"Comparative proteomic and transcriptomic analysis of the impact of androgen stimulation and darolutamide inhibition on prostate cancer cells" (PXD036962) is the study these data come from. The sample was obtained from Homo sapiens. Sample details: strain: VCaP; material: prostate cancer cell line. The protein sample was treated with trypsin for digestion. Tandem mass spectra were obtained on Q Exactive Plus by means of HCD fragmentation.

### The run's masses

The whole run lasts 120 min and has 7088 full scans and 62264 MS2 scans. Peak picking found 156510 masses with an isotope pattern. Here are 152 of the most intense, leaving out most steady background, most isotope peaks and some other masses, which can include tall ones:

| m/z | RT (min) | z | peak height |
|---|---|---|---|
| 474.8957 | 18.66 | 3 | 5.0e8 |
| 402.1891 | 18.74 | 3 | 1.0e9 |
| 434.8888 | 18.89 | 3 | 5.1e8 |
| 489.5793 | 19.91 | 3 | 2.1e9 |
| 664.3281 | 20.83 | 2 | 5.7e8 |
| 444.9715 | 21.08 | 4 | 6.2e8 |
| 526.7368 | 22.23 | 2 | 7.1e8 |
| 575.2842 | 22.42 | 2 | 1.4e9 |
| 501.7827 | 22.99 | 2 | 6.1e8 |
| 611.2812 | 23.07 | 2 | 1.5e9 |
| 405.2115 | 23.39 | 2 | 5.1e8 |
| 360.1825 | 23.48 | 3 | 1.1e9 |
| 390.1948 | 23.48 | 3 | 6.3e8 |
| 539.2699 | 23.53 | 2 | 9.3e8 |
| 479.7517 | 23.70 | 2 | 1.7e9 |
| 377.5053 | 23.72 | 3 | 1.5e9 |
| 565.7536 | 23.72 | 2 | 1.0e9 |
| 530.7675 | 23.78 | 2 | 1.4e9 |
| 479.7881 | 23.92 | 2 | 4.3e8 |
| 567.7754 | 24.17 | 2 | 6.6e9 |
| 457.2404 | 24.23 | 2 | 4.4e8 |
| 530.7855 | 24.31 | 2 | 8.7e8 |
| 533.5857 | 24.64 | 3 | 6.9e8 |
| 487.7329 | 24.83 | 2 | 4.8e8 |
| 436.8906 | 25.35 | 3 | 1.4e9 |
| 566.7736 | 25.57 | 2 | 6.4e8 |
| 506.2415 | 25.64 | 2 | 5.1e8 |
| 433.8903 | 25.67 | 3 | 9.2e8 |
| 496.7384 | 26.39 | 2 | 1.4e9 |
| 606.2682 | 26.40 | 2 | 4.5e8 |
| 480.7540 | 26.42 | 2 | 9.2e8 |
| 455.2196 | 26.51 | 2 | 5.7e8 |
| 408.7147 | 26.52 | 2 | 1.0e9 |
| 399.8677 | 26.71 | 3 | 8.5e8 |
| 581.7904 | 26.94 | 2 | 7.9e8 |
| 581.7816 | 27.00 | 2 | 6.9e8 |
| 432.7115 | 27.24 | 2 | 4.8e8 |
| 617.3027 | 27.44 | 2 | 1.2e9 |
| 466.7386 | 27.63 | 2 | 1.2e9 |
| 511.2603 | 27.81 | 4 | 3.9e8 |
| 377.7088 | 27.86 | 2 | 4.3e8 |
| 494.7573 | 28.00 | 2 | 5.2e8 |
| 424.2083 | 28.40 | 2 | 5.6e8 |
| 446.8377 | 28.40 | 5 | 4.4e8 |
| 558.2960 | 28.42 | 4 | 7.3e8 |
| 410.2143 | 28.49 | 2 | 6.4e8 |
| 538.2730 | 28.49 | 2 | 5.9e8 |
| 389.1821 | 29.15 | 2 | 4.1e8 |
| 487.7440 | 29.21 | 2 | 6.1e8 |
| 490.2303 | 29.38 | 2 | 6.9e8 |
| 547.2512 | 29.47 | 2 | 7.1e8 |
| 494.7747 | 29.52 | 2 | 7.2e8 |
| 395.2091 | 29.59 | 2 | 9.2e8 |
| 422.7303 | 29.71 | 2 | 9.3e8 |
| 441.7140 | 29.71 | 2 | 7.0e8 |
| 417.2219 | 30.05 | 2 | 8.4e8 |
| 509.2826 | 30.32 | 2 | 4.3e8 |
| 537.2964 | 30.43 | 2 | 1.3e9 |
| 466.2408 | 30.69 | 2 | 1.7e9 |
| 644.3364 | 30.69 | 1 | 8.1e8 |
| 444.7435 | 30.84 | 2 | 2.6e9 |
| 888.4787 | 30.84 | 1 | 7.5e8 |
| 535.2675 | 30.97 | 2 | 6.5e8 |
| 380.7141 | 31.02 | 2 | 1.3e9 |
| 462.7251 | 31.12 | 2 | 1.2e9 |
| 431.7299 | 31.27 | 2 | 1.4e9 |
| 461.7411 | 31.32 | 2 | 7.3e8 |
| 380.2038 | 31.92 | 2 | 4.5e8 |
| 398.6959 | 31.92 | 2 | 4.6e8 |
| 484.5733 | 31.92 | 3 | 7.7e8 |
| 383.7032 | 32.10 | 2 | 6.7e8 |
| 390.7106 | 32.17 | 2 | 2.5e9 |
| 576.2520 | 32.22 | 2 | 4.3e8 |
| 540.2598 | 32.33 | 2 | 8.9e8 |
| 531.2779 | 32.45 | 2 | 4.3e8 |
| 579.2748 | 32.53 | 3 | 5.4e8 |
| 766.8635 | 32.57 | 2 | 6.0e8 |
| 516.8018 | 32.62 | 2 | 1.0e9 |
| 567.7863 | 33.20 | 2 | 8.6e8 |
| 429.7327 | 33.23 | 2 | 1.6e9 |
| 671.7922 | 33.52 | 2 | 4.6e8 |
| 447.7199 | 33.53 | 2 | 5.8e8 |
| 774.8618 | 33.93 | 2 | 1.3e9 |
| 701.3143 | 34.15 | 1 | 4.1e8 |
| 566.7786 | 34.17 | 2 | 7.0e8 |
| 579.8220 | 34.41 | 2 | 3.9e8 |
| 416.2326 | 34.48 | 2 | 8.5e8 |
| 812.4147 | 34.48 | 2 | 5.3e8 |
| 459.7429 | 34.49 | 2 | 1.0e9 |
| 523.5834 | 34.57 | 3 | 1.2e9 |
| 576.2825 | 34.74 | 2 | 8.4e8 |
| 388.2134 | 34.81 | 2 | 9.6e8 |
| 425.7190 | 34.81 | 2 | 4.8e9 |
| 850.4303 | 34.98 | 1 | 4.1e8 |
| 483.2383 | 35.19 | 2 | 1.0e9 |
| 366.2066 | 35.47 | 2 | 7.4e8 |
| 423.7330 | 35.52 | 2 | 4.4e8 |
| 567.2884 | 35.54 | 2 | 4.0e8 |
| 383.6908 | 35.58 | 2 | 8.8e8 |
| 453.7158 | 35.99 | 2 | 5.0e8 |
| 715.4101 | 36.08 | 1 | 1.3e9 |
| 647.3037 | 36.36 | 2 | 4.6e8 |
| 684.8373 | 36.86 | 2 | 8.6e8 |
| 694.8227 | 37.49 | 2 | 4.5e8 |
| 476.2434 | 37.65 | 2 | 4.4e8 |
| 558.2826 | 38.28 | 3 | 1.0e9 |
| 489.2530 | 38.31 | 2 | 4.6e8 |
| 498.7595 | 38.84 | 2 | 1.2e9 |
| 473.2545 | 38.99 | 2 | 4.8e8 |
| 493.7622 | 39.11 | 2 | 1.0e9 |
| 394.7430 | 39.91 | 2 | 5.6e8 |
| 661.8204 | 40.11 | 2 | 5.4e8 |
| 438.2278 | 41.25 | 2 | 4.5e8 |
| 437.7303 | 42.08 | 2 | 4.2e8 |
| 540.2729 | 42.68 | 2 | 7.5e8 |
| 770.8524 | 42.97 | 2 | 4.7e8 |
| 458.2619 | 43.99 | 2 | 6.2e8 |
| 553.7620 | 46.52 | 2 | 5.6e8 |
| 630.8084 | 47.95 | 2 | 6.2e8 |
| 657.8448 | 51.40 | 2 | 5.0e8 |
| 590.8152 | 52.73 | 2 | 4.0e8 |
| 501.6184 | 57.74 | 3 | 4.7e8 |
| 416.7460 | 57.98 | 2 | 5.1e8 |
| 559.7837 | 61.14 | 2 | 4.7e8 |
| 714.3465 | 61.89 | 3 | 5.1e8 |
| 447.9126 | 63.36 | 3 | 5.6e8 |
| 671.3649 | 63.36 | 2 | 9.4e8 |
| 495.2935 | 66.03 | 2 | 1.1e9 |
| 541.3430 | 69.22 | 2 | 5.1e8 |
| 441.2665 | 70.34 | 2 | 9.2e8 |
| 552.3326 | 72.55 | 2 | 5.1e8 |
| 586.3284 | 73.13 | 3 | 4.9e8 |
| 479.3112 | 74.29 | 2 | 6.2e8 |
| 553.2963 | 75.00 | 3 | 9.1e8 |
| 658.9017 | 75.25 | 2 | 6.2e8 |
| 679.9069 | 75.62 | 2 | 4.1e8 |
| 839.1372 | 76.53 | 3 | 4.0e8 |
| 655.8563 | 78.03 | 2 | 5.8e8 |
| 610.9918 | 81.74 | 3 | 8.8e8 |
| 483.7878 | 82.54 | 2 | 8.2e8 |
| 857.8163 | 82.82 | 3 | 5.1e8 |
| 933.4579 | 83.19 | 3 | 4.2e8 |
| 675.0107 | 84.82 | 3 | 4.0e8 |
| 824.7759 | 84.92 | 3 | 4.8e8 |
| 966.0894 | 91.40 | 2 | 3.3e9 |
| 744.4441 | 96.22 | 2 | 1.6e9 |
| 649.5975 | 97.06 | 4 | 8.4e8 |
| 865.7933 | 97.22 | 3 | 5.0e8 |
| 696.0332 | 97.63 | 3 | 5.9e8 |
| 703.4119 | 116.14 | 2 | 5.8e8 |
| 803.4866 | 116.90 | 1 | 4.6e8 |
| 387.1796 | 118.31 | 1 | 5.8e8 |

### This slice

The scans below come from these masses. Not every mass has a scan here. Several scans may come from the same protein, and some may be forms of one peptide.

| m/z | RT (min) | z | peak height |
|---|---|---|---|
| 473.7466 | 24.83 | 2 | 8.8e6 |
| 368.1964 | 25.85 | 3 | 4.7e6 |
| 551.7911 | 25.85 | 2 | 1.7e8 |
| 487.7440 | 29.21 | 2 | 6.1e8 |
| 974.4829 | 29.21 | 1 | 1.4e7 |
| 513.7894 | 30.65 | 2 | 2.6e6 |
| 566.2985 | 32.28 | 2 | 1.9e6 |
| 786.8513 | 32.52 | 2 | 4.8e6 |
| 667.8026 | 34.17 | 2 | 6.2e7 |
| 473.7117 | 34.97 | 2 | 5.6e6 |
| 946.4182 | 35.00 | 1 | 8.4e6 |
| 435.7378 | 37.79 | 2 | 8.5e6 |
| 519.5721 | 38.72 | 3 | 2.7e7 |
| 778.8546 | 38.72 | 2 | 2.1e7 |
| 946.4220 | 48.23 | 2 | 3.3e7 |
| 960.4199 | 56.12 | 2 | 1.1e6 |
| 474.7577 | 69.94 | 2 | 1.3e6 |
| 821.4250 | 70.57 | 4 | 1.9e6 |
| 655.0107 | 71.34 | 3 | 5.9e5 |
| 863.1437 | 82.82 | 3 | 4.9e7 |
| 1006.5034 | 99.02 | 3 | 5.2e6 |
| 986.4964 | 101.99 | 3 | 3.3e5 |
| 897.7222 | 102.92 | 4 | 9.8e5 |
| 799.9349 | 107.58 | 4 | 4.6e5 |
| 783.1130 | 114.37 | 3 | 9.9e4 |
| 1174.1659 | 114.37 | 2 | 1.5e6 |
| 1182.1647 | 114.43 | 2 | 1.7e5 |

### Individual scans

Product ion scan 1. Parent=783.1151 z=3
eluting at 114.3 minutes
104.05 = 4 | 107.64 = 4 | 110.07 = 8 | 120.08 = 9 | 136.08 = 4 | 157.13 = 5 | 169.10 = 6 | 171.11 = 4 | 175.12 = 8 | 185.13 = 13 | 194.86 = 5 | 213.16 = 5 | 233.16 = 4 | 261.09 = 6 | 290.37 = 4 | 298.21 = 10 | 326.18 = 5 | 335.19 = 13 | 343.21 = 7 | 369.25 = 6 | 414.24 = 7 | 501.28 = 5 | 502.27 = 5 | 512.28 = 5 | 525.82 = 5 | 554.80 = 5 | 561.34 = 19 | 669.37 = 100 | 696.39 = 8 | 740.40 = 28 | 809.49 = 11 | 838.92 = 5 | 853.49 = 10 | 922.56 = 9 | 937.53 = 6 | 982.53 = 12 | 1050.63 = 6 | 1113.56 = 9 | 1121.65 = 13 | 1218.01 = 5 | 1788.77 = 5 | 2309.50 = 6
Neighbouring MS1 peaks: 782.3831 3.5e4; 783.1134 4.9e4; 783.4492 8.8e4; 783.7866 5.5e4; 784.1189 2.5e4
Peptide candidates:
* ALLAGQAALLQALMELAPASAPAR - 0.99
Protein: Protein HGH1 homolog (HGH1, Q9BTY7)
Annotated peaks: y1 (175.12), y3 (343.21), y4 (414.24), y5 (501.28), y7 (669.37), y7++ (335.19), y8 (740.40), y9 (853.49), y10 (982.53), y11 (1113.56), b2 (185.13), b3 (298.21), b4 (369.25), b8 (696.39), b9 (809.49), b10 (922.56), b11 (1050.63), b12 (1121.65), y3-NH3 (326.18), a2 (157.13), internal AP (169.10), internal ME (261.09), imm(M) (104.05)

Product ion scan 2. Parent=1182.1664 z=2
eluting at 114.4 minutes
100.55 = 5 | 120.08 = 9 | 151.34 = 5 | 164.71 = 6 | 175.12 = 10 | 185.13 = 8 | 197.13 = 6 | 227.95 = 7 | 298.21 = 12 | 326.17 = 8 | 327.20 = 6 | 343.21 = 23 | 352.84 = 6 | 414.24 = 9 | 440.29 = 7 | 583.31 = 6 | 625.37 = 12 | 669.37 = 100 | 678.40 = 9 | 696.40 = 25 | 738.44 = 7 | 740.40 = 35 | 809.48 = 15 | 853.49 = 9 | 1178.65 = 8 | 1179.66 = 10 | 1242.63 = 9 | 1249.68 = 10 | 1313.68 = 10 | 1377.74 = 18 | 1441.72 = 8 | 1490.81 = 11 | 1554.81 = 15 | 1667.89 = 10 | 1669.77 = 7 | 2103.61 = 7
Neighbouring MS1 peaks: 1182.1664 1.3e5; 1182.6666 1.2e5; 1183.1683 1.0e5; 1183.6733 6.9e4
Against scan 1, this peptide measures about 15.99 Da heavier. Recurring here: scan 1's b8, b9, y1, y3, y4, y7, y8 and y9.
Peptide candidates:
* ALLAGQAALLQALM[Oxidation]ELAPASAPAR - 0.99
Protein: Protein HGH1 homolog (HGH1, Q9BTY7)
Annotated peaks: y1 (175.12), y3 (343.21), y4 (414.24), y7 (669.37), y8 (740.40), y9 (853.49), y12 (1242.63), y13 (1313.68), y14 (1441.72), y15 (1554.81), y16 (1667.89), b2 (185.13), b3 (298.21), b7 (625.37), b8 (696.40), b9 (809.48), y12-CH4SO (1178.65), y13-CH4SO (1249.68), y14-CH4SO (1377.74), b8-H2O (678.40), y12-CH4SO isotope (1179.66)

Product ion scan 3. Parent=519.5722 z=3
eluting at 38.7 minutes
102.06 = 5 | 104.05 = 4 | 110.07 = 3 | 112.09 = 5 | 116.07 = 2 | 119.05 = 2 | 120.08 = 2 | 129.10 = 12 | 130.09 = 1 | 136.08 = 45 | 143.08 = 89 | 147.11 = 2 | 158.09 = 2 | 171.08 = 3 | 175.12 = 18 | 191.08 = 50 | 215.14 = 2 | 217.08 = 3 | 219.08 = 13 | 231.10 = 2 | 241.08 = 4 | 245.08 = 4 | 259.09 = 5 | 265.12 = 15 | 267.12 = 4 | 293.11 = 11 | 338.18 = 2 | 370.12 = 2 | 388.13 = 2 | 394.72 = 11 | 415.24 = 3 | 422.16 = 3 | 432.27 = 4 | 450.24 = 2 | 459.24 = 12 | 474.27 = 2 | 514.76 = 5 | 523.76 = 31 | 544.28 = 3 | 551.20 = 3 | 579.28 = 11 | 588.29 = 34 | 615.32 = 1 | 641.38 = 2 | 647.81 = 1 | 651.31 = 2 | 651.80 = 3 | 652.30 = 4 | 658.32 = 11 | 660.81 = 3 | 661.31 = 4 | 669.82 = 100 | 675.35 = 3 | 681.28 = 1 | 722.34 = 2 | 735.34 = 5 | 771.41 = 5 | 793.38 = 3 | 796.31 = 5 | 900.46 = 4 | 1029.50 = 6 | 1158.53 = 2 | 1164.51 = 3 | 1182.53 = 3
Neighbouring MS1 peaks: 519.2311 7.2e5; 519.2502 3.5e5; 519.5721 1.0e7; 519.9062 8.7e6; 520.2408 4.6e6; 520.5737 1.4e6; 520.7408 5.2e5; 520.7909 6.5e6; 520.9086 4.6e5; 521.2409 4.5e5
Peptide candidates:
* SMYEEEINETRR - 0.99
Protein: Lamin-B1 (LMNB1, P20700)
Annotated peaks: y1 (175.12), y3 (432.27), y5 (675.35), y5++ (338.18), y6++ (394.72), y7++ (459.24), y8++ (523.76), y9++ (588.29), y10++ (669.82), y11++ (735.34), b2 (219.08), y1-NH3 (158.09), y3-NH3 (415.24), y4-NH3 (544.28), y5-NH3 (658.32), y6-NH3 (771.41), y7-NH3 (900.46), y7-H2O++ (450.24), y8-NH3 (1029.50), y8-H2O++ (514.76), y9-NH3 (1158.53), y9-H2O++ (579.28), y10-H2O++ (660.81), y10-NH3++ (661.31), a2 (191.08), internal ET (231.10), internal EE-H2O (241.08), internal EE (259.09), internal YE-CO (265.12), internal YE (293.11), internal EEE-H2O (370.12), internal EEE (388.13), internal YEE (422.16), internal YEEE (551.20), imm(E) (102.06), imm(M) (104.05), imm(R-NH3) (112.09), imm(Y) (136.08)

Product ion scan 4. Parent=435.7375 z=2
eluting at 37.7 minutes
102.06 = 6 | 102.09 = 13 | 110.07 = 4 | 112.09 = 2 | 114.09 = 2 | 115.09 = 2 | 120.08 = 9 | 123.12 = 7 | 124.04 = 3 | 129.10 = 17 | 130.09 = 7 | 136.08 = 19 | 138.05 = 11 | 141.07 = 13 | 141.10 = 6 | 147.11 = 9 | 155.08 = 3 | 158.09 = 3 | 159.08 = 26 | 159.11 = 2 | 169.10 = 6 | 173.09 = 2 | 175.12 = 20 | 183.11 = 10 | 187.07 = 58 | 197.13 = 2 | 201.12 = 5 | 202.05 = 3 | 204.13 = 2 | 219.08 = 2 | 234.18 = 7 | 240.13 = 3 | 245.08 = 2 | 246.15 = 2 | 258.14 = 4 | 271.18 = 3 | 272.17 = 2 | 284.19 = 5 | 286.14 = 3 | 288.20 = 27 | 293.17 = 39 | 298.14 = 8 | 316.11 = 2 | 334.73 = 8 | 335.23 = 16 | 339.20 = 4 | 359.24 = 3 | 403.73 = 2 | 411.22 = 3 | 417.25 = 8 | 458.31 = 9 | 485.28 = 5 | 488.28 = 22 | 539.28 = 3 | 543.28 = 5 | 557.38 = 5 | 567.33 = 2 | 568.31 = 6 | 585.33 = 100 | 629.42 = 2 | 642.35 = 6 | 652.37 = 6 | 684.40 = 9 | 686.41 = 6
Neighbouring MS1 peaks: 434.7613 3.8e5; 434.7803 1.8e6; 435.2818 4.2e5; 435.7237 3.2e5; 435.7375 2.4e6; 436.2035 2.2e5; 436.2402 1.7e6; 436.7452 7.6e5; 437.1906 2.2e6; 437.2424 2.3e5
Peptide candidates:
* GEVPAELR - 0.99
Protein: NSFL1 cofactor p47 (NSFL1C, Q9UNZ2)
Annotated peaks: y1 (175.12), y2 (288.20), y3 (417.25), y4 (488.28), y5 (585.33), y5++ (293.17), y6 (684.40), b2 (187.07), b3 (286.14), y1-NH3 (158.09), y2-NH3 (271.18), y5-H2O (567.33), y5-NH3 (568.31), a2 (159.08), a3 (258.14), internal PA-CO (141.10), internal PA (169.10), internal VP (197.13), internal PAE (298.14), internal PAEL (411.22), imm(E) (102.06), imm(R-NH3) (112.09)

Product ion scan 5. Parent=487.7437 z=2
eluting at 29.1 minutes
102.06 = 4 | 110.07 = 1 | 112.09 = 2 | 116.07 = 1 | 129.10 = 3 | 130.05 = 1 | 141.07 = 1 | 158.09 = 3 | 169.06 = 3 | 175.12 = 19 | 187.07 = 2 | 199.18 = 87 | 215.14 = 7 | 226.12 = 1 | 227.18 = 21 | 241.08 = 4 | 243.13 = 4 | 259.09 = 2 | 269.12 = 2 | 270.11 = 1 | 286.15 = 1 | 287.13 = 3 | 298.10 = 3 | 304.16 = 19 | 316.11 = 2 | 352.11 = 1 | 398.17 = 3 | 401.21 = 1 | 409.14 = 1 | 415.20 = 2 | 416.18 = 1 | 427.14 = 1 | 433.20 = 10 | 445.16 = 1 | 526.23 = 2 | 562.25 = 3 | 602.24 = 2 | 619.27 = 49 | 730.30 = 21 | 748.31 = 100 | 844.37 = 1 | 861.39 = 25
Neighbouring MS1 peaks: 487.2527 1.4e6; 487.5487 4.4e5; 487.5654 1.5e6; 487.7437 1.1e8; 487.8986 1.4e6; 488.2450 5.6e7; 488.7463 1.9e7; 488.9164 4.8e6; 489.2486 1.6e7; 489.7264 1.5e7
Peptide candidates:
* LLEGEEER - 0.99
Protein: Lamin-B1 (LMNB1, P20700) (or a close relative)
Annotated peaks: y1 (175.12), y2 (304.16), y3 (433.20), y4 (562.25), y5 (619.27), y6 (748.31), y7 (861.39), b2 (227.18), y1-NH3 (158.09), y2-H2O (286.15), y2-NH3 (287.13), y3-H2O (415.20), y3-NH3 (416.18), y5-NH3 (602.24), y6-H2O (730.30), y7-NH3 (844.37), a2 (199.18), internal EG-H2O (169.06), internal EG (187.07), internal LE-CO (215.14), internal EE-H2O (241.08), internal LE (243.13), internal EE (259.09), internal EGE-H2O (298.10), internal EGE (316.11), internal EGEE (445.16), imm(E) (102.06), imm(R-NH3) (112.09)

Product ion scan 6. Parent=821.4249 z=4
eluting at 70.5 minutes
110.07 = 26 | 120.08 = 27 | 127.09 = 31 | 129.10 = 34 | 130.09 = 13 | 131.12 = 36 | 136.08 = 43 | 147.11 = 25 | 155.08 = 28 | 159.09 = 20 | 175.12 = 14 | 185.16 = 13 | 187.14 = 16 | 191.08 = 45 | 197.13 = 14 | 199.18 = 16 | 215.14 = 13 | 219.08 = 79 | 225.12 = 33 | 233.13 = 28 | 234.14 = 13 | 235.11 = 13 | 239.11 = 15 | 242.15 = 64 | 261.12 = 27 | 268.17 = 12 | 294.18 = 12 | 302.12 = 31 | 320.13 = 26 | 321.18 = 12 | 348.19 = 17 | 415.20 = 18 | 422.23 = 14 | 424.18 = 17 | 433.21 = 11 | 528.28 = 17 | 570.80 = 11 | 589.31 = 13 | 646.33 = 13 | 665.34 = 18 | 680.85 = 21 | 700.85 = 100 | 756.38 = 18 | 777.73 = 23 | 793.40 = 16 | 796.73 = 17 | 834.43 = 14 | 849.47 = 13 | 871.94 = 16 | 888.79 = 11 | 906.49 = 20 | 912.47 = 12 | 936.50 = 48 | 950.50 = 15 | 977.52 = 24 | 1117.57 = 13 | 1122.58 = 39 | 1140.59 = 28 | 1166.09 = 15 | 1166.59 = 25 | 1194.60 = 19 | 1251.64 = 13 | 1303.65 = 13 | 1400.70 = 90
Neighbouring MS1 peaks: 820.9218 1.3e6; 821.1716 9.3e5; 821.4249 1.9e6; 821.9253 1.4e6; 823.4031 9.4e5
Peptide candidates:
* M[Oxidation]ATLLAYLGPPEHKPVADTHWSSLNLTSSK selected as M+2 - 0.99
Protein: Neurofibromin (NF1, P21359)
Annotated peaks: y1 (147.11), y2 (234.14), y3 (321.18), y4 (422.23), y8 (849.47), y9 (936.50), y10 (1122.58), y12++ (680.85), y16++ (871.94), y20++ (1117.57), y21++ (1166.09), y21+++ (777.73), y22++ (1194.60), y22+++ (796.73), y23+++ (834.43), y24+++ (888.79), y25+++ (912.47), b2 (219.08), b3 (320.13), b4 (433.21), b9 (950.50), y1-H2O (129.10), y1-NH3 (130.09), b2-CH4SO (155.08), b3-H2O (302.12), b4-H2O (415.20), b5-H2O (528.28), a2 (191.08), internal TL-CO (187.14), internal PV (197.13), internal TL (215.14), internal AY (235.11), internal TH (239.11), internal LGP (268.17), internal LAY (348.19), internal PPEHK (589.31), imm(H) (110.07), imm(Y) (136.08), imm(W) (159.09), y21++ isotope (1166.59)

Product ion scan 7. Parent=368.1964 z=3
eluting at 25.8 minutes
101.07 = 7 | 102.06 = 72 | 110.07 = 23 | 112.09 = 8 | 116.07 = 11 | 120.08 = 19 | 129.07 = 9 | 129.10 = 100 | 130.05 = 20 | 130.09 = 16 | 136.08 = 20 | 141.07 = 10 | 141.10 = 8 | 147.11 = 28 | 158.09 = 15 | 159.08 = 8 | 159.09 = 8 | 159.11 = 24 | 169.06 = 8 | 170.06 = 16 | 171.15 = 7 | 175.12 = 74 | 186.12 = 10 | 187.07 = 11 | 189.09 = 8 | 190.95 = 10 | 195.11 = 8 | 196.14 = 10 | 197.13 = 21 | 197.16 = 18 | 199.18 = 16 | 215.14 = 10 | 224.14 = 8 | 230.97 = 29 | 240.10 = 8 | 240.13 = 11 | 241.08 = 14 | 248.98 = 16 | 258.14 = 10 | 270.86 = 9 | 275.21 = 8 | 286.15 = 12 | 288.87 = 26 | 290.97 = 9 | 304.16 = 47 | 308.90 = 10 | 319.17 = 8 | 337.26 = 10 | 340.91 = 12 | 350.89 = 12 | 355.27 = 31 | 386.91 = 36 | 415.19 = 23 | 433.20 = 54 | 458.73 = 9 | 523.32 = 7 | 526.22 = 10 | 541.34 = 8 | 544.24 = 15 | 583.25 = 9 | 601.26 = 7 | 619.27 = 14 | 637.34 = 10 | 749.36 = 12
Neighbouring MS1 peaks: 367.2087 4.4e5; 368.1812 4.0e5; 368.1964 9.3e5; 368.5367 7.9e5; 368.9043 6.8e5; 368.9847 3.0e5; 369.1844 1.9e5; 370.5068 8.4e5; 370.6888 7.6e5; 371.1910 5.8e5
Against scan 5, the neutral mass is about 128.09 Da heavier. Shared peaks include scan 5's y1, y2, y3 and y5. Shifted by that mass: scan 5's b2 to 355.27 (b3 here).
Peptide candidates:
* KLLEGEEER - 0.99
Protein: Lamin-B1 (LMNB1, P20700) (or a close relative)
Annotated peaks: y1 (175.12), y2 (304.16), y3 (433.20), y5 (619.27), b3 (355.27), b5 (541.34), y1-NH3 (158.09), y2-H2O (286.15), y3-H2O (415.19), y4-H2O (544.24), y5-H2O (601.26), b3-H2O (337.26), b5-H2O (523.32), imm(E) (102.06), imm(R-NH3) (112.09)

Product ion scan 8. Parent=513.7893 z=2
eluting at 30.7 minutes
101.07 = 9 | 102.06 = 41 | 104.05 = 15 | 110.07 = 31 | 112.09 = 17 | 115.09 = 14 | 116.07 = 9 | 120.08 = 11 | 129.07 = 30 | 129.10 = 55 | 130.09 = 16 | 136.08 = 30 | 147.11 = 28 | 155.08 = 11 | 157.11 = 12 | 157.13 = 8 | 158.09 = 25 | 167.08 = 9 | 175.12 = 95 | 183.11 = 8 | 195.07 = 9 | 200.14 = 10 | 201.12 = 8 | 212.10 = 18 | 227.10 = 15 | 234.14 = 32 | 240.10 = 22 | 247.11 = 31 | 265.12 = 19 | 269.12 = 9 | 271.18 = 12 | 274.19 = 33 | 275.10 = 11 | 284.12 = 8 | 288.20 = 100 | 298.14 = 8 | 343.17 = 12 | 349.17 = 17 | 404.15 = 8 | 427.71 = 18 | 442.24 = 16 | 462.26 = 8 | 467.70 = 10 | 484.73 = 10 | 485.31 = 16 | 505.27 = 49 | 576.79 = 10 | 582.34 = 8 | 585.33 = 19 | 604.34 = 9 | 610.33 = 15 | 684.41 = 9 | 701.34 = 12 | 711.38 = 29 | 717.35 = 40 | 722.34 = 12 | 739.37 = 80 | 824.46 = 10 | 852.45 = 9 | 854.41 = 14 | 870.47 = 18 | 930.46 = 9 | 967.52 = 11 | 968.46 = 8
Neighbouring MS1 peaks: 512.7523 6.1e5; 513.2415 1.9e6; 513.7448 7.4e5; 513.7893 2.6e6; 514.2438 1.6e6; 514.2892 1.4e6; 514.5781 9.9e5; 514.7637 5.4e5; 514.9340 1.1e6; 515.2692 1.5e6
Compared with scan 4, the neutral mass is about 156.10 Da heavier. Recurring here: scan 4's y1, y2, y5 and y6. Shifted by that mass: scan 4's b2 to 343.17 (b3 here), b3 to 442.24 (b4 here).
Peptide candidates:
* RGEVPAELR - 0.99
Protein: NSFL1 cofactor p47 (NSFL1C, Q9UNZ2)
Annotated peaks: y1 (175.12), y2 (288.20), y5 (585.33), y6 (684.41), y8 (870.47), b3 (343.17), b4 (442.24), b6 (610.33), b7 (739.37), b8 (852.45), y1-H2O (157.11), y1-NH3 (158.09), y2-NH3 (271.18), b7-NH3 (722.34), a7 (711.38), a8 (824.46), precursor-NH3++ (505.27), internal PAE (298.14), imm(E) (102.06), imm(R-NH3) (112.09)

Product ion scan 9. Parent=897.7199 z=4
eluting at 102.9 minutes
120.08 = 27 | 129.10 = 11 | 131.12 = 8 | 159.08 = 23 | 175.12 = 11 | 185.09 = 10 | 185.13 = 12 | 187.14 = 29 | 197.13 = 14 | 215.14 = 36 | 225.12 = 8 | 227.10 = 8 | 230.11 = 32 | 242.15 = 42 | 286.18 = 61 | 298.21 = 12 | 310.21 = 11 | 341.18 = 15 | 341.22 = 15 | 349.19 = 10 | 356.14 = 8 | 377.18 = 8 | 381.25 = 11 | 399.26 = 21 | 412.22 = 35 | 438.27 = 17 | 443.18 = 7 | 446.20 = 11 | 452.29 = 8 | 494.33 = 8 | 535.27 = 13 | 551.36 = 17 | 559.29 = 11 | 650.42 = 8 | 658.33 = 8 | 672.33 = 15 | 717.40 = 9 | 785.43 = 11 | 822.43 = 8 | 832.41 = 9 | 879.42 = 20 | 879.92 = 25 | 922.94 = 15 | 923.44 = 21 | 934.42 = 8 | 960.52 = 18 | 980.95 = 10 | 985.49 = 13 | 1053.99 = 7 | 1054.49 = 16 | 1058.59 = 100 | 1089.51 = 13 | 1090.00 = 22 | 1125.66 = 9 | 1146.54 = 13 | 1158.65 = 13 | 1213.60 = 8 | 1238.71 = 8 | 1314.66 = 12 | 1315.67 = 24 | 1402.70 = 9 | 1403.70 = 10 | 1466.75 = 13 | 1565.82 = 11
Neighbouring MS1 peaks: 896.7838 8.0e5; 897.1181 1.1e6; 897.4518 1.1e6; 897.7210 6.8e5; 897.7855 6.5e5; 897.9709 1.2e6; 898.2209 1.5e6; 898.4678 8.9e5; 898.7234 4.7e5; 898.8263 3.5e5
Peptide candidates:
* IQVLTDKIDVLLQQIEELGSEGKVEEAQGM[Oxidation]MK - 0.30
* IQVLTDKIDVLLQQIEELGSEGKVEEAQGMM[Oxidation]K - 0.25
* something unlisted - 0.45
Protein: Luc7-like protein 3 (LUC7L3, O95232), if the peptide is right
Annotated peaks (best match): y17++ (934.42), b2 (242.15), b3 (341.22), b10 (1125.66), y1-H2O (129.10), b2-NH3 (225.12)
Looks chimeric with: TLALLAFDSPEESPFGDLLHTMQR [z=3] - y1 (175.12), b2 (215.14), b3 (286.18), b4 (399.26), y4 (535.27), y5 (672.33), y11 (1314.66)

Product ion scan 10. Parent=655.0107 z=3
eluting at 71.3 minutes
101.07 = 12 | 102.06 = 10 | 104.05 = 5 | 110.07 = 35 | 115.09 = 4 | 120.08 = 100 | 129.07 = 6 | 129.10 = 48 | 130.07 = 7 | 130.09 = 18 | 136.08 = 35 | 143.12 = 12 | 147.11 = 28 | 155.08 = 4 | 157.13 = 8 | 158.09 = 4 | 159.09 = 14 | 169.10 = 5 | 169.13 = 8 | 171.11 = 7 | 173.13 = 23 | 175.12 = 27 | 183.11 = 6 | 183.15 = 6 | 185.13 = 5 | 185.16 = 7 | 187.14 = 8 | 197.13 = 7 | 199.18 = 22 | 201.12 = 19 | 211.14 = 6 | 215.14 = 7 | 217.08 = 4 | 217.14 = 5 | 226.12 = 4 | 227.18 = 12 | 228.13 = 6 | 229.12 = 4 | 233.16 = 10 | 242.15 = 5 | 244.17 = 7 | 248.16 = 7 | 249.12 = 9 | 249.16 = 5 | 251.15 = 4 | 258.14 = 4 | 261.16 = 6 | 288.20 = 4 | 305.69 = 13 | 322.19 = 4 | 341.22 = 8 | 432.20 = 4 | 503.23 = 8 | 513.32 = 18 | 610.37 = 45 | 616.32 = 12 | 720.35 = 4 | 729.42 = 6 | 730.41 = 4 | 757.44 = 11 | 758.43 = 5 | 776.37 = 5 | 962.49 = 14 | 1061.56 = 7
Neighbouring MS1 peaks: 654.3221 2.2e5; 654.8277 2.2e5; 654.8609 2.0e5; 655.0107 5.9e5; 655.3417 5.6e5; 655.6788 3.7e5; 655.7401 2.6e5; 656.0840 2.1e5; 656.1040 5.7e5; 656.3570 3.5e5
Peptide candidates:
* FFHAIISSSSEFPPQLR - 0.99
Protein: Neurofibromin (NF1, P21359)
Annotated peaks: y1 (175.12), y2 (288.20), y4 (513.32), y5 (610.37), y5++ (305.69), y6 (757.44), b3 (432.20), b5 (616.32), b6 (729.42), y1-NH3 (158.09), internal HAI (322.19), imm(Q) (101.07), imm(E) (102.06), imm(H) (110.07), imm(F) (120.08)

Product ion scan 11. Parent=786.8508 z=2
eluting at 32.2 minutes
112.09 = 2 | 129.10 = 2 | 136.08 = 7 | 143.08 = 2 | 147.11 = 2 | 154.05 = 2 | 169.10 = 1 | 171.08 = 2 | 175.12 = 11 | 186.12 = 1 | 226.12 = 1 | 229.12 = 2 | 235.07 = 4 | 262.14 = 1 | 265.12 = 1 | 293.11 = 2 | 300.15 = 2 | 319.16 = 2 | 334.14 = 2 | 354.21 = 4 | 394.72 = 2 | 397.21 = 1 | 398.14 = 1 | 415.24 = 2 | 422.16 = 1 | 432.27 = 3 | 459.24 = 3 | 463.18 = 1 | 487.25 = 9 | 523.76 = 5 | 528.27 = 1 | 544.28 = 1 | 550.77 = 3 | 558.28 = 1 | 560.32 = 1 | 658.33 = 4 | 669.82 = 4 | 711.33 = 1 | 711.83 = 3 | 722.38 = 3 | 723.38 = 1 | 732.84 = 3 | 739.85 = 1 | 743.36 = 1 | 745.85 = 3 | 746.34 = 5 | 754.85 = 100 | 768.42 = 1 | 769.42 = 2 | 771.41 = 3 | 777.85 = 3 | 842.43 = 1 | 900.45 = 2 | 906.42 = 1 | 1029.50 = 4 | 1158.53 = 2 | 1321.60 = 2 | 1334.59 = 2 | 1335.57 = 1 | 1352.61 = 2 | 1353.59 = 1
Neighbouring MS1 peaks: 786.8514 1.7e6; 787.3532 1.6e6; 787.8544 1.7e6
Relative to scan 3, this peptide measures about 15.99 Da heavier. Shared peaks include that scan's y1, y3, y6++, y7++, y8++ and y10++. Moved by the same mass: scan 3's b2 to 235.07.
Peptide candidates:
* SM[Oxidation]YEEEINETRR - 0.99
Protein: Lamin-B1 (LMNB1, P20700)
Annotated peaks: y1 (175.12), y3 (432.27), y6++ (394.72), y7++ (459.24), y8++ (523.76), y10++ (669.82), b2 (235.07), b3 (398.14), y3-NH3 (415.24), y4-NH3 (544.28), y5-NH3 (658.33), y6-NH3 (771.41), y7-NH3 (900.45), y8-NH3 (1029.50), y9-NH3 (1158.53), y10-NH3 (1321.60), b2-CH4SO (171.08), b3-CH4SO (334.14), b4-CH4SO (463.18), b11-CH4SO (1334.59), precursor-CH4SO++ (754.85), precursor-H2O++ (777.85), internal YEE (422.16), imm(R-NH3) (112.09), imm(Y) (136.08)

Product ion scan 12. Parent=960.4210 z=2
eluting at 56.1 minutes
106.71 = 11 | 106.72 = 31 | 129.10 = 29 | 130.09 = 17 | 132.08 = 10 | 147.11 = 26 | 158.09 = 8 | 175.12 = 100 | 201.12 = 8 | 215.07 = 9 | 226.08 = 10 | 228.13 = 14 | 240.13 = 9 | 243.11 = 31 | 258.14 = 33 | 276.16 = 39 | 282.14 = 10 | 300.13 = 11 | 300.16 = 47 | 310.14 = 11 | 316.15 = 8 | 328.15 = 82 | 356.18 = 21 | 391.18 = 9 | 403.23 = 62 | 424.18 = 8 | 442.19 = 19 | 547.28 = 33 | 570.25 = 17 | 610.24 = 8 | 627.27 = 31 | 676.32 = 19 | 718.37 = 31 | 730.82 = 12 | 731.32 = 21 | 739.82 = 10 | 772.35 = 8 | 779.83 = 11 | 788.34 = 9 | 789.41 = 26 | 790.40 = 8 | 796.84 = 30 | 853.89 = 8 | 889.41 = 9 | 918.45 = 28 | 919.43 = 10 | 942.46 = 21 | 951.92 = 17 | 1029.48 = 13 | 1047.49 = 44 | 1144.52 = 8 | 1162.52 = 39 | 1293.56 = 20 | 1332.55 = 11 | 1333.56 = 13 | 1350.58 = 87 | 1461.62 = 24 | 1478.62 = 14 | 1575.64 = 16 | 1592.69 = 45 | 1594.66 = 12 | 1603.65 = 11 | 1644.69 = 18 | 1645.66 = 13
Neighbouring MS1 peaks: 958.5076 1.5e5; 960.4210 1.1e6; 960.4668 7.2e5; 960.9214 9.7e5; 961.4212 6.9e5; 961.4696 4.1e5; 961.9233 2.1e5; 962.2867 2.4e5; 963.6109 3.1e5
Peptide candidates:
* [Formyl]-DAINQGMDEELERDEK - 0.90
Protein: Pyruvate dehydrogenase E1 component subunit beta, mitochondrial (PDHB, P11177)
Annotated peaks: y1 (147.11), y2 (276.16), y3 (391.18), y4 (547.28), y5 (676.32), y6 (789.41), y7 (918.45), y8 (1047.49), y9 (1162.52), y10 (1293.56), y11 (1350.58), y12 (1478.62), y12++ (739.82), y13 (1592.69), y13++ (796.84), b2 (215.07), b3 (328.15), b4 (442.19), b5 (570.25), b6 (627.27), b14 (1644.69), y1-H2O (129.10), y1-NH3 (130.09), y2-H2O (258.14), y8-H2O (1029.48), y9-H2O (1144.52), y11-H2O (1332.55), y11-NH3 (1333.56), y12-NH3 (1461.62), y12-H2O++ (730.82), y12-NH3++ (731.32), y13-NH3 (1575.64), y13-NH3++ (788.34), b3-H2O (310.14), b4-H2O (424.18), b6-NH3 (610.24), a3 (300.16), precursor-NH3++ (951.92), internal IN (228.13), internal NQG (300.13)

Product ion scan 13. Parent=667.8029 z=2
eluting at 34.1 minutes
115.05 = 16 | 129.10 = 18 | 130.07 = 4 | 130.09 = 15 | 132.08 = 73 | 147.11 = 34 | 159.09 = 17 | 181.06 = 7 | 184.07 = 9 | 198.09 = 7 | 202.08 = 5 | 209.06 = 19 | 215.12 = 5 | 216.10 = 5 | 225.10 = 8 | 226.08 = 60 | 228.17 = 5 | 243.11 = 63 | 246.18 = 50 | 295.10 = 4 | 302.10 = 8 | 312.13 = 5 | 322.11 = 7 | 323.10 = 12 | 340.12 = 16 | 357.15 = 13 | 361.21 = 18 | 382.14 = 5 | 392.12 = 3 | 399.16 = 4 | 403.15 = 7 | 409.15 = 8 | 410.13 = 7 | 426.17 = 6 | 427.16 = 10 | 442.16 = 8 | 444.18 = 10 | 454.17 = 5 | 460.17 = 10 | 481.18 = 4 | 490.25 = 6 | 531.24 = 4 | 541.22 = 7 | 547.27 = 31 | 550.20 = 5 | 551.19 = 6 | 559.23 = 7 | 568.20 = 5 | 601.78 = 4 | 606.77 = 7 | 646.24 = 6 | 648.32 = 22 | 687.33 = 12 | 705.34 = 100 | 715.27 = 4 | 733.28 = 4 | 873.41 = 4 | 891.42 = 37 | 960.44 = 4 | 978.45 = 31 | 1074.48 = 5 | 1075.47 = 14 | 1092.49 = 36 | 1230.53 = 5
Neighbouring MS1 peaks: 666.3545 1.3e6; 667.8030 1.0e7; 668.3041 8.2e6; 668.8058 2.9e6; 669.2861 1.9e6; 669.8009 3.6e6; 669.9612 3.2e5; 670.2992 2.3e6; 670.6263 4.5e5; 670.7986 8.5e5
Peptide candidates:
* NQNSWGTGEDVK - 0.99
Protein: Lamin-B1 (LMNB1, P20700)
Annotated peaks: y1 (147.11), y2 (246.18), y3 (361.21), y4 (490.25), y5 (547.27), y6 (648.32), y7 (705.34), y8 (891.42), y9 (978.45), y10 (1092.49), b2 (243.11), b3 (357.15), b4 (444.18), y1-H2O (129.10), y1-NH3 (130.09), y2-H2O (228.17), y7-H2O (687.33), y8-H2O (873.41), y9-H2O (960.44), y10-H2O (1074.48), y10-NH3 (1075.47), y11-H2O++ (601.78), b2-H2O (225.10), b2-NH3 (226.08), b3-NH3 (340.12), b4-H2O (426.17), b4-NH3 (427.16), a2 (215.12), internal NS-H2O (184.07), internal GTG-H2O (198.09), internal NS (202.08), internal GTG (216.10), internal GED (302.10), internal TGED (403.15), imm(W) (159.09)

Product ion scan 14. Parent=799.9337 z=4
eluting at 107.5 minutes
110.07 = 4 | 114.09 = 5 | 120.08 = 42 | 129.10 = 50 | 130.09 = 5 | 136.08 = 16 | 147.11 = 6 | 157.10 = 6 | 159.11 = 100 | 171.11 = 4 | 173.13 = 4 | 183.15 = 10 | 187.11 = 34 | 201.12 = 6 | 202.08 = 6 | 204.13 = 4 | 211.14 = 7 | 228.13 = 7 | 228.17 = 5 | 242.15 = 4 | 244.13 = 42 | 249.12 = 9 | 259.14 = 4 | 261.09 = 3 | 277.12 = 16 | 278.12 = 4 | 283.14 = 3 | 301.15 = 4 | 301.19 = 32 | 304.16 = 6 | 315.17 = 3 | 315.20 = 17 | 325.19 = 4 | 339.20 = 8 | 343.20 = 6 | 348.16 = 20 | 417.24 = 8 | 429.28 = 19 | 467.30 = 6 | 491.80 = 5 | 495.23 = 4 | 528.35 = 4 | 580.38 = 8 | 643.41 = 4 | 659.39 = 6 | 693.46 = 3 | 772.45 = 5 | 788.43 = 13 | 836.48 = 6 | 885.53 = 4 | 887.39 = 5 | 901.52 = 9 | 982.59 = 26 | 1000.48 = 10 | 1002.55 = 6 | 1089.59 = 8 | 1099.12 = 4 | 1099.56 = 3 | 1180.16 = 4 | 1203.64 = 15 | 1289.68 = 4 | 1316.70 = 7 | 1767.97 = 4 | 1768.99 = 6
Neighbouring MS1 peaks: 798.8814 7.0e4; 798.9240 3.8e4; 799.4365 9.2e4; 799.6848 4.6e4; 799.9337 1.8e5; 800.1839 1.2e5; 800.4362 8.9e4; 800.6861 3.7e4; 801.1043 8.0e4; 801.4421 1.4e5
Peptide candidates:
* SVGVFEAFYNSVKPIQ[Deamidated]IINSTIEMVKPGK - 0.50
* SVGVFEAFYNSVKPIQIINSTIEMVKPGK selected as M+1 - 0.30
* SVGVFEAFYN[Deamidated]SVKPIQIINSTIEMVKPGK - 0.15
Protein: Vacuolar protein sorting-associated protein 26C (VPS26C, O14972)
Annotated peaks (best match): y1 (147.11), y2 (204.13), y3 (301.19), y4 (429.28), y5 (528.35), y6 (659.39), y7 (788.43), y8 (901.52), y9 (1002.55), y10 (1089.59), y11 (1203.64), y12 (1316.70), y15++ (836.48), y16 (1768.99), y20++ (1099.12), b2 (187.11), b3 (244.13), b4 (343.20), b9 (1000.48), y1-H2O (129.10), y1-NH3 (130.09), b4-H2O (325.19), a2 (159.11), a4 (315.20), internal VG (157.10), internal PI-CO (183.15), internal NS (202.08), internal PI (211.14), internal IN (228.13), internal VK (228.17), internal FE-CO (249.12), internal EM (261.09), internal FE (277.12), internal GVF (304.16), internal INS (315.17), internal FEA (348.16), internal FEAF (495.23), imm(F) (120.08), imm(Y) (136.08)

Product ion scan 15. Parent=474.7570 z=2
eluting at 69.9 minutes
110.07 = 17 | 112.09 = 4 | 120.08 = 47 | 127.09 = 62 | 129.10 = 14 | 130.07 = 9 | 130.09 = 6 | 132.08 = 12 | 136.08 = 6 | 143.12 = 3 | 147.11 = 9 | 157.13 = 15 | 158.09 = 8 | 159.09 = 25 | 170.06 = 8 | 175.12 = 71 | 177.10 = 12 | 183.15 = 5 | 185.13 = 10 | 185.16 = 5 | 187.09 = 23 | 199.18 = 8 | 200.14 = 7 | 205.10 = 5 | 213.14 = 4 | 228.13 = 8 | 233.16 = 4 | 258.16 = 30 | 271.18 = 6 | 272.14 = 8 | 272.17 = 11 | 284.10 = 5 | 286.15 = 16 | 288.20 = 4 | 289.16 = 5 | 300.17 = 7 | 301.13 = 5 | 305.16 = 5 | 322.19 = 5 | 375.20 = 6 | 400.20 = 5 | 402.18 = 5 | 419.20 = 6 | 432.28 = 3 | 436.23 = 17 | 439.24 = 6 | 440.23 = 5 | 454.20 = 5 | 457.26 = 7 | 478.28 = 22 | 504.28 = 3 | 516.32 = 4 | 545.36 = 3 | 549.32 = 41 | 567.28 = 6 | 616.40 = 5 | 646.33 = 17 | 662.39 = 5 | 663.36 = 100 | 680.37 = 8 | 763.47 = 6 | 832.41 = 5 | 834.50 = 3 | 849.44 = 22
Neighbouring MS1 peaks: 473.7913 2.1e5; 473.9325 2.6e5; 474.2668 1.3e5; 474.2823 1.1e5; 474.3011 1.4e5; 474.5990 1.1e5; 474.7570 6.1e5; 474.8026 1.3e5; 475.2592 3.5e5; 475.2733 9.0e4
Peptide candidates:
* VWNLFNR - 0.99
Protein: Protein mono-ADP-ribosyltransferase PARP12 (PARP12, Q9H0J9)
Annotated peaks: y1 (175.12), y2 (289.16), y3 (436.23), y4 (549.32), y5 (663.36), y6 (849.44), b2 (286.15), b3 (400.20), y1-NH3 (158.09), y2-NH3 (272.14), y3-NH3 (419.20), y5-NH3 (646.33), y6-NH3 (832.41), a2 (258.16), internal NL-CO (200.14), internal NL (228.13), internal WN (301.13), internal NLF (375.20), imm(R-NH3) (112.09), imm(F) (120.08), imm(W) (159.09)
Looks chimeric with: IAFAITAIK [z=2] - y1 (147.11), b2 (185.13), y4 (432.28), b5 (516.32), y5 (545.36), y6 (616.40), y7 (763.47)

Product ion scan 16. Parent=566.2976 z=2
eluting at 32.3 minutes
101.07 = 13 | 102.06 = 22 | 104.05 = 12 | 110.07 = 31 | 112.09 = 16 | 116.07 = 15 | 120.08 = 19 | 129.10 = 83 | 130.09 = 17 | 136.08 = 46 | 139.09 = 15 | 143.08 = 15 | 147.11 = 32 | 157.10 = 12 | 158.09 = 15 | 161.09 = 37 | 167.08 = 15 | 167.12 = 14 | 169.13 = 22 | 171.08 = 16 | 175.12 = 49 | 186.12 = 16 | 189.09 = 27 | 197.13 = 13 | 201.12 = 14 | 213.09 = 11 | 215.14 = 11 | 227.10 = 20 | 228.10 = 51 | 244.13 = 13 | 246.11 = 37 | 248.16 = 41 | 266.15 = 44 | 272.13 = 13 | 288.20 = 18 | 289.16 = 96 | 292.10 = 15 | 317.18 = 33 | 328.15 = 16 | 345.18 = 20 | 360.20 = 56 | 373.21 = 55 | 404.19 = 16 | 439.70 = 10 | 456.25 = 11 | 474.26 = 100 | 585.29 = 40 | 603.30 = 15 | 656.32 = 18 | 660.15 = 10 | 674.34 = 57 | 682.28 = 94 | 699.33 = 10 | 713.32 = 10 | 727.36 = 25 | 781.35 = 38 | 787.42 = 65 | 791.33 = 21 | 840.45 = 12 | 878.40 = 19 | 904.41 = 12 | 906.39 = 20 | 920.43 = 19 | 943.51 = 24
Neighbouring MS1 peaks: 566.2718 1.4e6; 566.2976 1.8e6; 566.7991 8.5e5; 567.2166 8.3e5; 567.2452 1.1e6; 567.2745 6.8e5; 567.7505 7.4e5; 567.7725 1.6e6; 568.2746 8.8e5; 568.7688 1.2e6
Peptide candidates:
* TSGVIAEPETK - 0.99
Protein: Protein phosphatase Mn(2+)-dependent 1K (PPM1K, Q8N3J5)
Annotated peaks: y1 (147.11), y2 (248.16), y4 (474.26), y5 (603.30), y6 (674.34), y7 (787.42), y9 (943.51), b2 (189.09), b3 (246.11), b4 (345.18), y1-H2O (129.10), y1-NH3 (130.09), y4-H2O (456.25), y5-H2O (585.29), y6-H2O (656.32), b2-H2O (171.08), b3-H2O (228.10), a2 (161.09), a4 (317.18), internal SGV (244.13), internal PET (328.15), imm(E) (102.06)

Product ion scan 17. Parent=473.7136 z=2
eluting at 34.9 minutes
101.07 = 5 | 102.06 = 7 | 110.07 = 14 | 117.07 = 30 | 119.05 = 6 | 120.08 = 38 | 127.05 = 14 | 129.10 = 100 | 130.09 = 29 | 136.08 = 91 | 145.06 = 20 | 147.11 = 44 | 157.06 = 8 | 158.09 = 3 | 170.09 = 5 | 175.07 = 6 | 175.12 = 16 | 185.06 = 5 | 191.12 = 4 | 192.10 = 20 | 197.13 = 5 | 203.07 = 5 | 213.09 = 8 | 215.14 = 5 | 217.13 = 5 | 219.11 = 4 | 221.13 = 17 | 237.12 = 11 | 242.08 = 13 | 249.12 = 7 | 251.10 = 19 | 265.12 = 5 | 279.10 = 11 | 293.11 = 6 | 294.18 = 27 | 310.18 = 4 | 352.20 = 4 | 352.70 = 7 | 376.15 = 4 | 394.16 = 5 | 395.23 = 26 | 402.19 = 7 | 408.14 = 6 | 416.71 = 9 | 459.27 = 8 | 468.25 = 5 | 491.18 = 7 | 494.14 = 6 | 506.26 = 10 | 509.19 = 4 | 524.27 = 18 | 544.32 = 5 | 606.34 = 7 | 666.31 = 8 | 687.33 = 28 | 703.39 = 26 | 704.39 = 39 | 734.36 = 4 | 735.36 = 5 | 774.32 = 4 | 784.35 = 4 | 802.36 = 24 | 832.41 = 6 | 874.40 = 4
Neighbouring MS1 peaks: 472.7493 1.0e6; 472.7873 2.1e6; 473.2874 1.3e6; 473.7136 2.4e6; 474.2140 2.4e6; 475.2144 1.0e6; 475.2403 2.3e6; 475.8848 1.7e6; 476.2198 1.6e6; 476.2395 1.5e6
Peptide candidates:
* GSDYETFK - 0.99
Protein: All-trans-retinol 13,14-reductase (RETSAT, Q6NUM9)
Annotated peaks: y1 (147.11), y2 (294.18), y3 (395.23), y4 (524.27), y5 (687.33), y6 (802.36), b2 (145.06), y1-H2O (129.10), y1-NH3 (130.09), y4-H2O (506.26), y6-H2O (784.35), b2-H2O (127.05), b3-H2O (242.08), a2 (117.07), internal SD-CO (175.07), internal SD-H2O (185.06), internal SD (203.07), internal TF-CO (221.13), internal TF (249.12), internal DY-CO (251.10), internal YE-CO (265.12), internal DY (279.10), internal YE (293.11), internal YET-H2O (376.15), internal YET (394.16), internal DYE (408.14), internal DYET (509.19), imm(E) (102.06), imm(F) (120.08), imm(Y) (136.08)

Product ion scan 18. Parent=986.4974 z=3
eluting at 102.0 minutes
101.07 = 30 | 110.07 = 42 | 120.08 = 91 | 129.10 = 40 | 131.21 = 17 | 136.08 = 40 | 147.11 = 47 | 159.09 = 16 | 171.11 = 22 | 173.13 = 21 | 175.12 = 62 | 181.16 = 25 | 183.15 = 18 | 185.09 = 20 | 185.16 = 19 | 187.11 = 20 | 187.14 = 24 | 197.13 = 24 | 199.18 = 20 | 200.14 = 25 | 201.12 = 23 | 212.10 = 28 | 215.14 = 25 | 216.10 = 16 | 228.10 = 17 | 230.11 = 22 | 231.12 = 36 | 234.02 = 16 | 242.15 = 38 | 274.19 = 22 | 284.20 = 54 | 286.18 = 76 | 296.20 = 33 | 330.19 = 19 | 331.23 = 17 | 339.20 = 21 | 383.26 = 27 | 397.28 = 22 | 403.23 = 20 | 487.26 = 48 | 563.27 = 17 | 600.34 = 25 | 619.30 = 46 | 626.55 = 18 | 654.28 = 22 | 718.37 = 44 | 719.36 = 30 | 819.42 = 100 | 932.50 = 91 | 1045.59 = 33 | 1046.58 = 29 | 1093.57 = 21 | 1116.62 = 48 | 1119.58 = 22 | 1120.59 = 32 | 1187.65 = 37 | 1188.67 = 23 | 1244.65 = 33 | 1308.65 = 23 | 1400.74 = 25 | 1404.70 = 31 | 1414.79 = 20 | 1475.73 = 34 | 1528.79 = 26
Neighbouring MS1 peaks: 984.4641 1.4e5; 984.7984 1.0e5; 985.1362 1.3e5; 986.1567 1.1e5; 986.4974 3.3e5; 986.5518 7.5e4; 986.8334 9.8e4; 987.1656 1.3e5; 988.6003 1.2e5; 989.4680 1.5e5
Peptide candidates:
* NC[Carbamidomethyl]DKFEVNTQSVAYLAALLTVSEEVR selected as M+1 - 0.75
* N[Deamidated]C[Carbamidomethyl]DKFEVNTQSVAYLAALLTVSEEVR - 0.10
* something unlisted - 0.15
Protein: Neurofibromin (NF1, P21359)
Annotated peaks (best match): y1 (175.12), y2 (274.19), y3 (403.23), y5 (619.30), y6 (718.37), y7 (819.42), y8 (932.50), y9 (1045.59), y10 (1116.62), y11 (1187.65), imm(Q) (101.07), imm(F) (120.08), imm(Y) (136.08)

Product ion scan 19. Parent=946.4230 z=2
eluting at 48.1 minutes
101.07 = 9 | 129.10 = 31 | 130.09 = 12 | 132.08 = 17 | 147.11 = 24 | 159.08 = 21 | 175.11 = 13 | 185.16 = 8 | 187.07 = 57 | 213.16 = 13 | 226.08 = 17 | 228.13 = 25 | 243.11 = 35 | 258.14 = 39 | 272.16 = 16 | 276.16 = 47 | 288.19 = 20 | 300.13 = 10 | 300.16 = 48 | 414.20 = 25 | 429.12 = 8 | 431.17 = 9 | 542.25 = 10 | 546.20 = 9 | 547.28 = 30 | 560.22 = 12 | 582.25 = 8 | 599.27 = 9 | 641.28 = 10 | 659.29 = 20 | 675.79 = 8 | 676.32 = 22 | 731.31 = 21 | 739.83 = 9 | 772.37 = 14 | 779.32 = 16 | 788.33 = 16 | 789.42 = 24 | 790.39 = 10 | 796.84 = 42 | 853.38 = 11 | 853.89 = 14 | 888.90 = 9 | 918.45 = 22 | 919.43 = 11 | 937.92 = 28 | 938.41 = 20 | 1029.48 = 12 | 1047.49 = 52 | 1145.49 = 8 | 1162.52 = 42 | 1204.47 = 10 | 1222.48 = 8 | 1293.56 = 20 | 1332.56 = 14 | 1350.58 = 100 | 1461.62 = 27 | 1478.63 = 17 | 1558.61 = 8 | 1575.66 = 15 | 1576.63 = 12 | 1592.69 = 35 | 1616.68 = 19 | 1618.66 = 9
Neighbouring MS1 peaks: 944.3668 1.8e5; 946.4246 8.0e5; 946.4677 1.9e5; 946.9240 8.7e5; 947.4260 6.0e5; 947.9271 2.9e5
Against scan 12, this peptide measures about 28.00 Da lighter. The peaks in common include scan 12's y8, y9, y10, y11, y12, y12++, y13 and y13++. Moved by the same mass: scan 12's b2 to 187.07, b3 to 300.16, b4 to 414.20, b5 to 542.25, b6 to 599.27.
Peptide candidates:
* DAINQGMDEELERDEK - 0.99
Protein: Pyruvate dehydrogenase E1 component subunit beta, mitochondrial (PDHB, P11177)
Annotated peaks: y1 (147.11), y2 (276.16), y4 (547.28), y5 (676.32), y6 (789.42), y7 (918.45), y8 (1047.49), y9 (1162.52), y10 (1293.56), y11 (1350.58), y11++ (675.79), y12 (1478.63), y12++ (739.83), y13 (1592.69), y13++ (796.84), y14++ (853.38), y15++ (888.90), b2 (187.07), b3 (300.16), b4 (414.20), b5 (542.25), b6 (599.27), b14 (1616.68), y1-H2O (129.10), y1-NH3 (130.09), y2-H2O (258.14), y5-NH3 (659.29), y8-H2O (1029.48), y9-NH3 (1145.49), y11-H2O (1332.56), y12-NH3 (1461.62), y12-NH3++ (731.31), y13-NH3 (1575.66), y13-NH3++ (788.33), b6-NH3 (582.25), a2 (159.08), a3 (272.16), precursor-NH3++ (937.92), internal IN (228.13), internal NQ (243.11), internal NQG (300.13), internal NQGM (431.17), imm(Q) (101.07), y14++ isotope (853.89)

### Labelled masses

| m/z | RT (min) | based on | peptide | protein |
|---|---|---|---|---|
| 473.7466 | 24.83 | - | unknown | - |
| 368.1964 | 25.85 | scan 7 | KLLEGEEER | LMNB1 (or a close relative) |
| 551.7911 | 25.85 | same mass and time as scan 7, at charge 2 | KLLEGEEER | LMNB1 (or a close relative) |
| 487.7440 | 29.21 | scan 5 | LLEGEEER | LMNB1 (or a close relative) |
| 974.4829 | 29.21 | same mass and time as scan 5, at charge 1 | LLEGEEER | LMNB1 (or a close relative) |
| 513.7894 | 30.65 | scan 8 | RGEVPAELR | NSFL1C |
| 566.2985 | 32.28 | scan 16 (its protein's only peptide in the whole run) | TSGVIAEPETK | PPM1K (rests on one peptide) |
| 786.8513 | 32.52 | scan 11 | SM[Oxidation]YEEEINETRR | LMNB1 |
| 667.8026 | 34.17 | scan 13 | NQNSWGTGEDVK | LMNB1 |
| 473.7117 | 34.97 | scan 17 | GSDYETFK | RETSAT |
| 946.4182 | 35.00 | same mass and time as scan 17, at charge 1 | GSDYETFK | RETSAT |
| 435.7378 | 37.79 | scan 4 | GEVPAELR | NSFL1C |
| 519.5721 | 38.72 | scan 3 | SMYEEEINETRR | LMNB1 |
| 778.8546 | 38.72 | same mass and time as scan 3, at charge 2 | SMYEEEINETRR | LMNB1 |
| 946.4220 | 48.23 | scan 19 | DAINQGMDEELERDEK | PDHB |
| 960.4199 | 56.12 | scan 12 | [Formyl]-DAINQGMDEELERDEK | PDHB |
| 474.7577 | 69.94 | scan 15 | VWNLFNR | PARP12 |
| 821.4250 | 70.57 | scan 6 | M[Oxidation]ATLLAYLGPPEHKPVADTHWSSLNLTSSK selected as M+2 | NF1 |
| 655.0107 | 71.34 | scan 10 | FFHAIISSSSEFPPQLR | NF1 |
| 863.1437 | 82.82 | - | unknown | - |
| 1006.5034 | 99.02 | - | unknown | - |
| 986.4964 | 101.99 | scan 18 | NC[Carbamidomethyl]DKFEVNTQSVAYLAALLTVSEEVR selected as M+1 (uncertain) | NF1 |
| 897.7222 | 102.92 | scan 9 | IQVLTDKIDVLLQQIEELGSEGKVEEAQGM[Oxidation]MK (only a guess) | LUC7L3, if the peptide is right |
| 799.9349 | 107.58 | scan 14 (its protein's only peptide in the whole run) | SVGVFEAFYNSVKPIQ[Deamidated]IINSTIEMVKPGK (modification uncertain) | VPS26C (rests on one peptide) |
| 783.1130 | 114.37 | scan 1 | ALLAGQAALLQALMELAPASAPAR | HGH1 |
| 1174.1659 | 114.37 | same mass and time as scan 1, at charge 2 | ALLAGQAALLQALMELAPASAPAR | HGH1 |
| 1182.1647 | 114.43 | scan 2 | ALLAGQAALLQALM[Oxidation]ELAPASAPAR | HGH1 |

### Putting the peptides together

- Scans 3, 5, 7, 11 and 13: 4 peptides of Lamin-B1 (LMNB1, P20700). These scans cover residues 210-221, 379-387 and 517-528 of its 586 residues. 2 of the peptides could also come from a close relative.
- Scans 4 and 8: 2 peptides of NSFL1 cofactor p47 (NSFL1C, Q9UNZ2). These scans cover residues 215-223 of its 370 residues.
- Scans 6, 10 and 18: 3 peptides of Neurofibromin (NF1, P21359). These scans cover residues 1346-1362, 1539-1568 and 2425-2450 of its 2839 residues.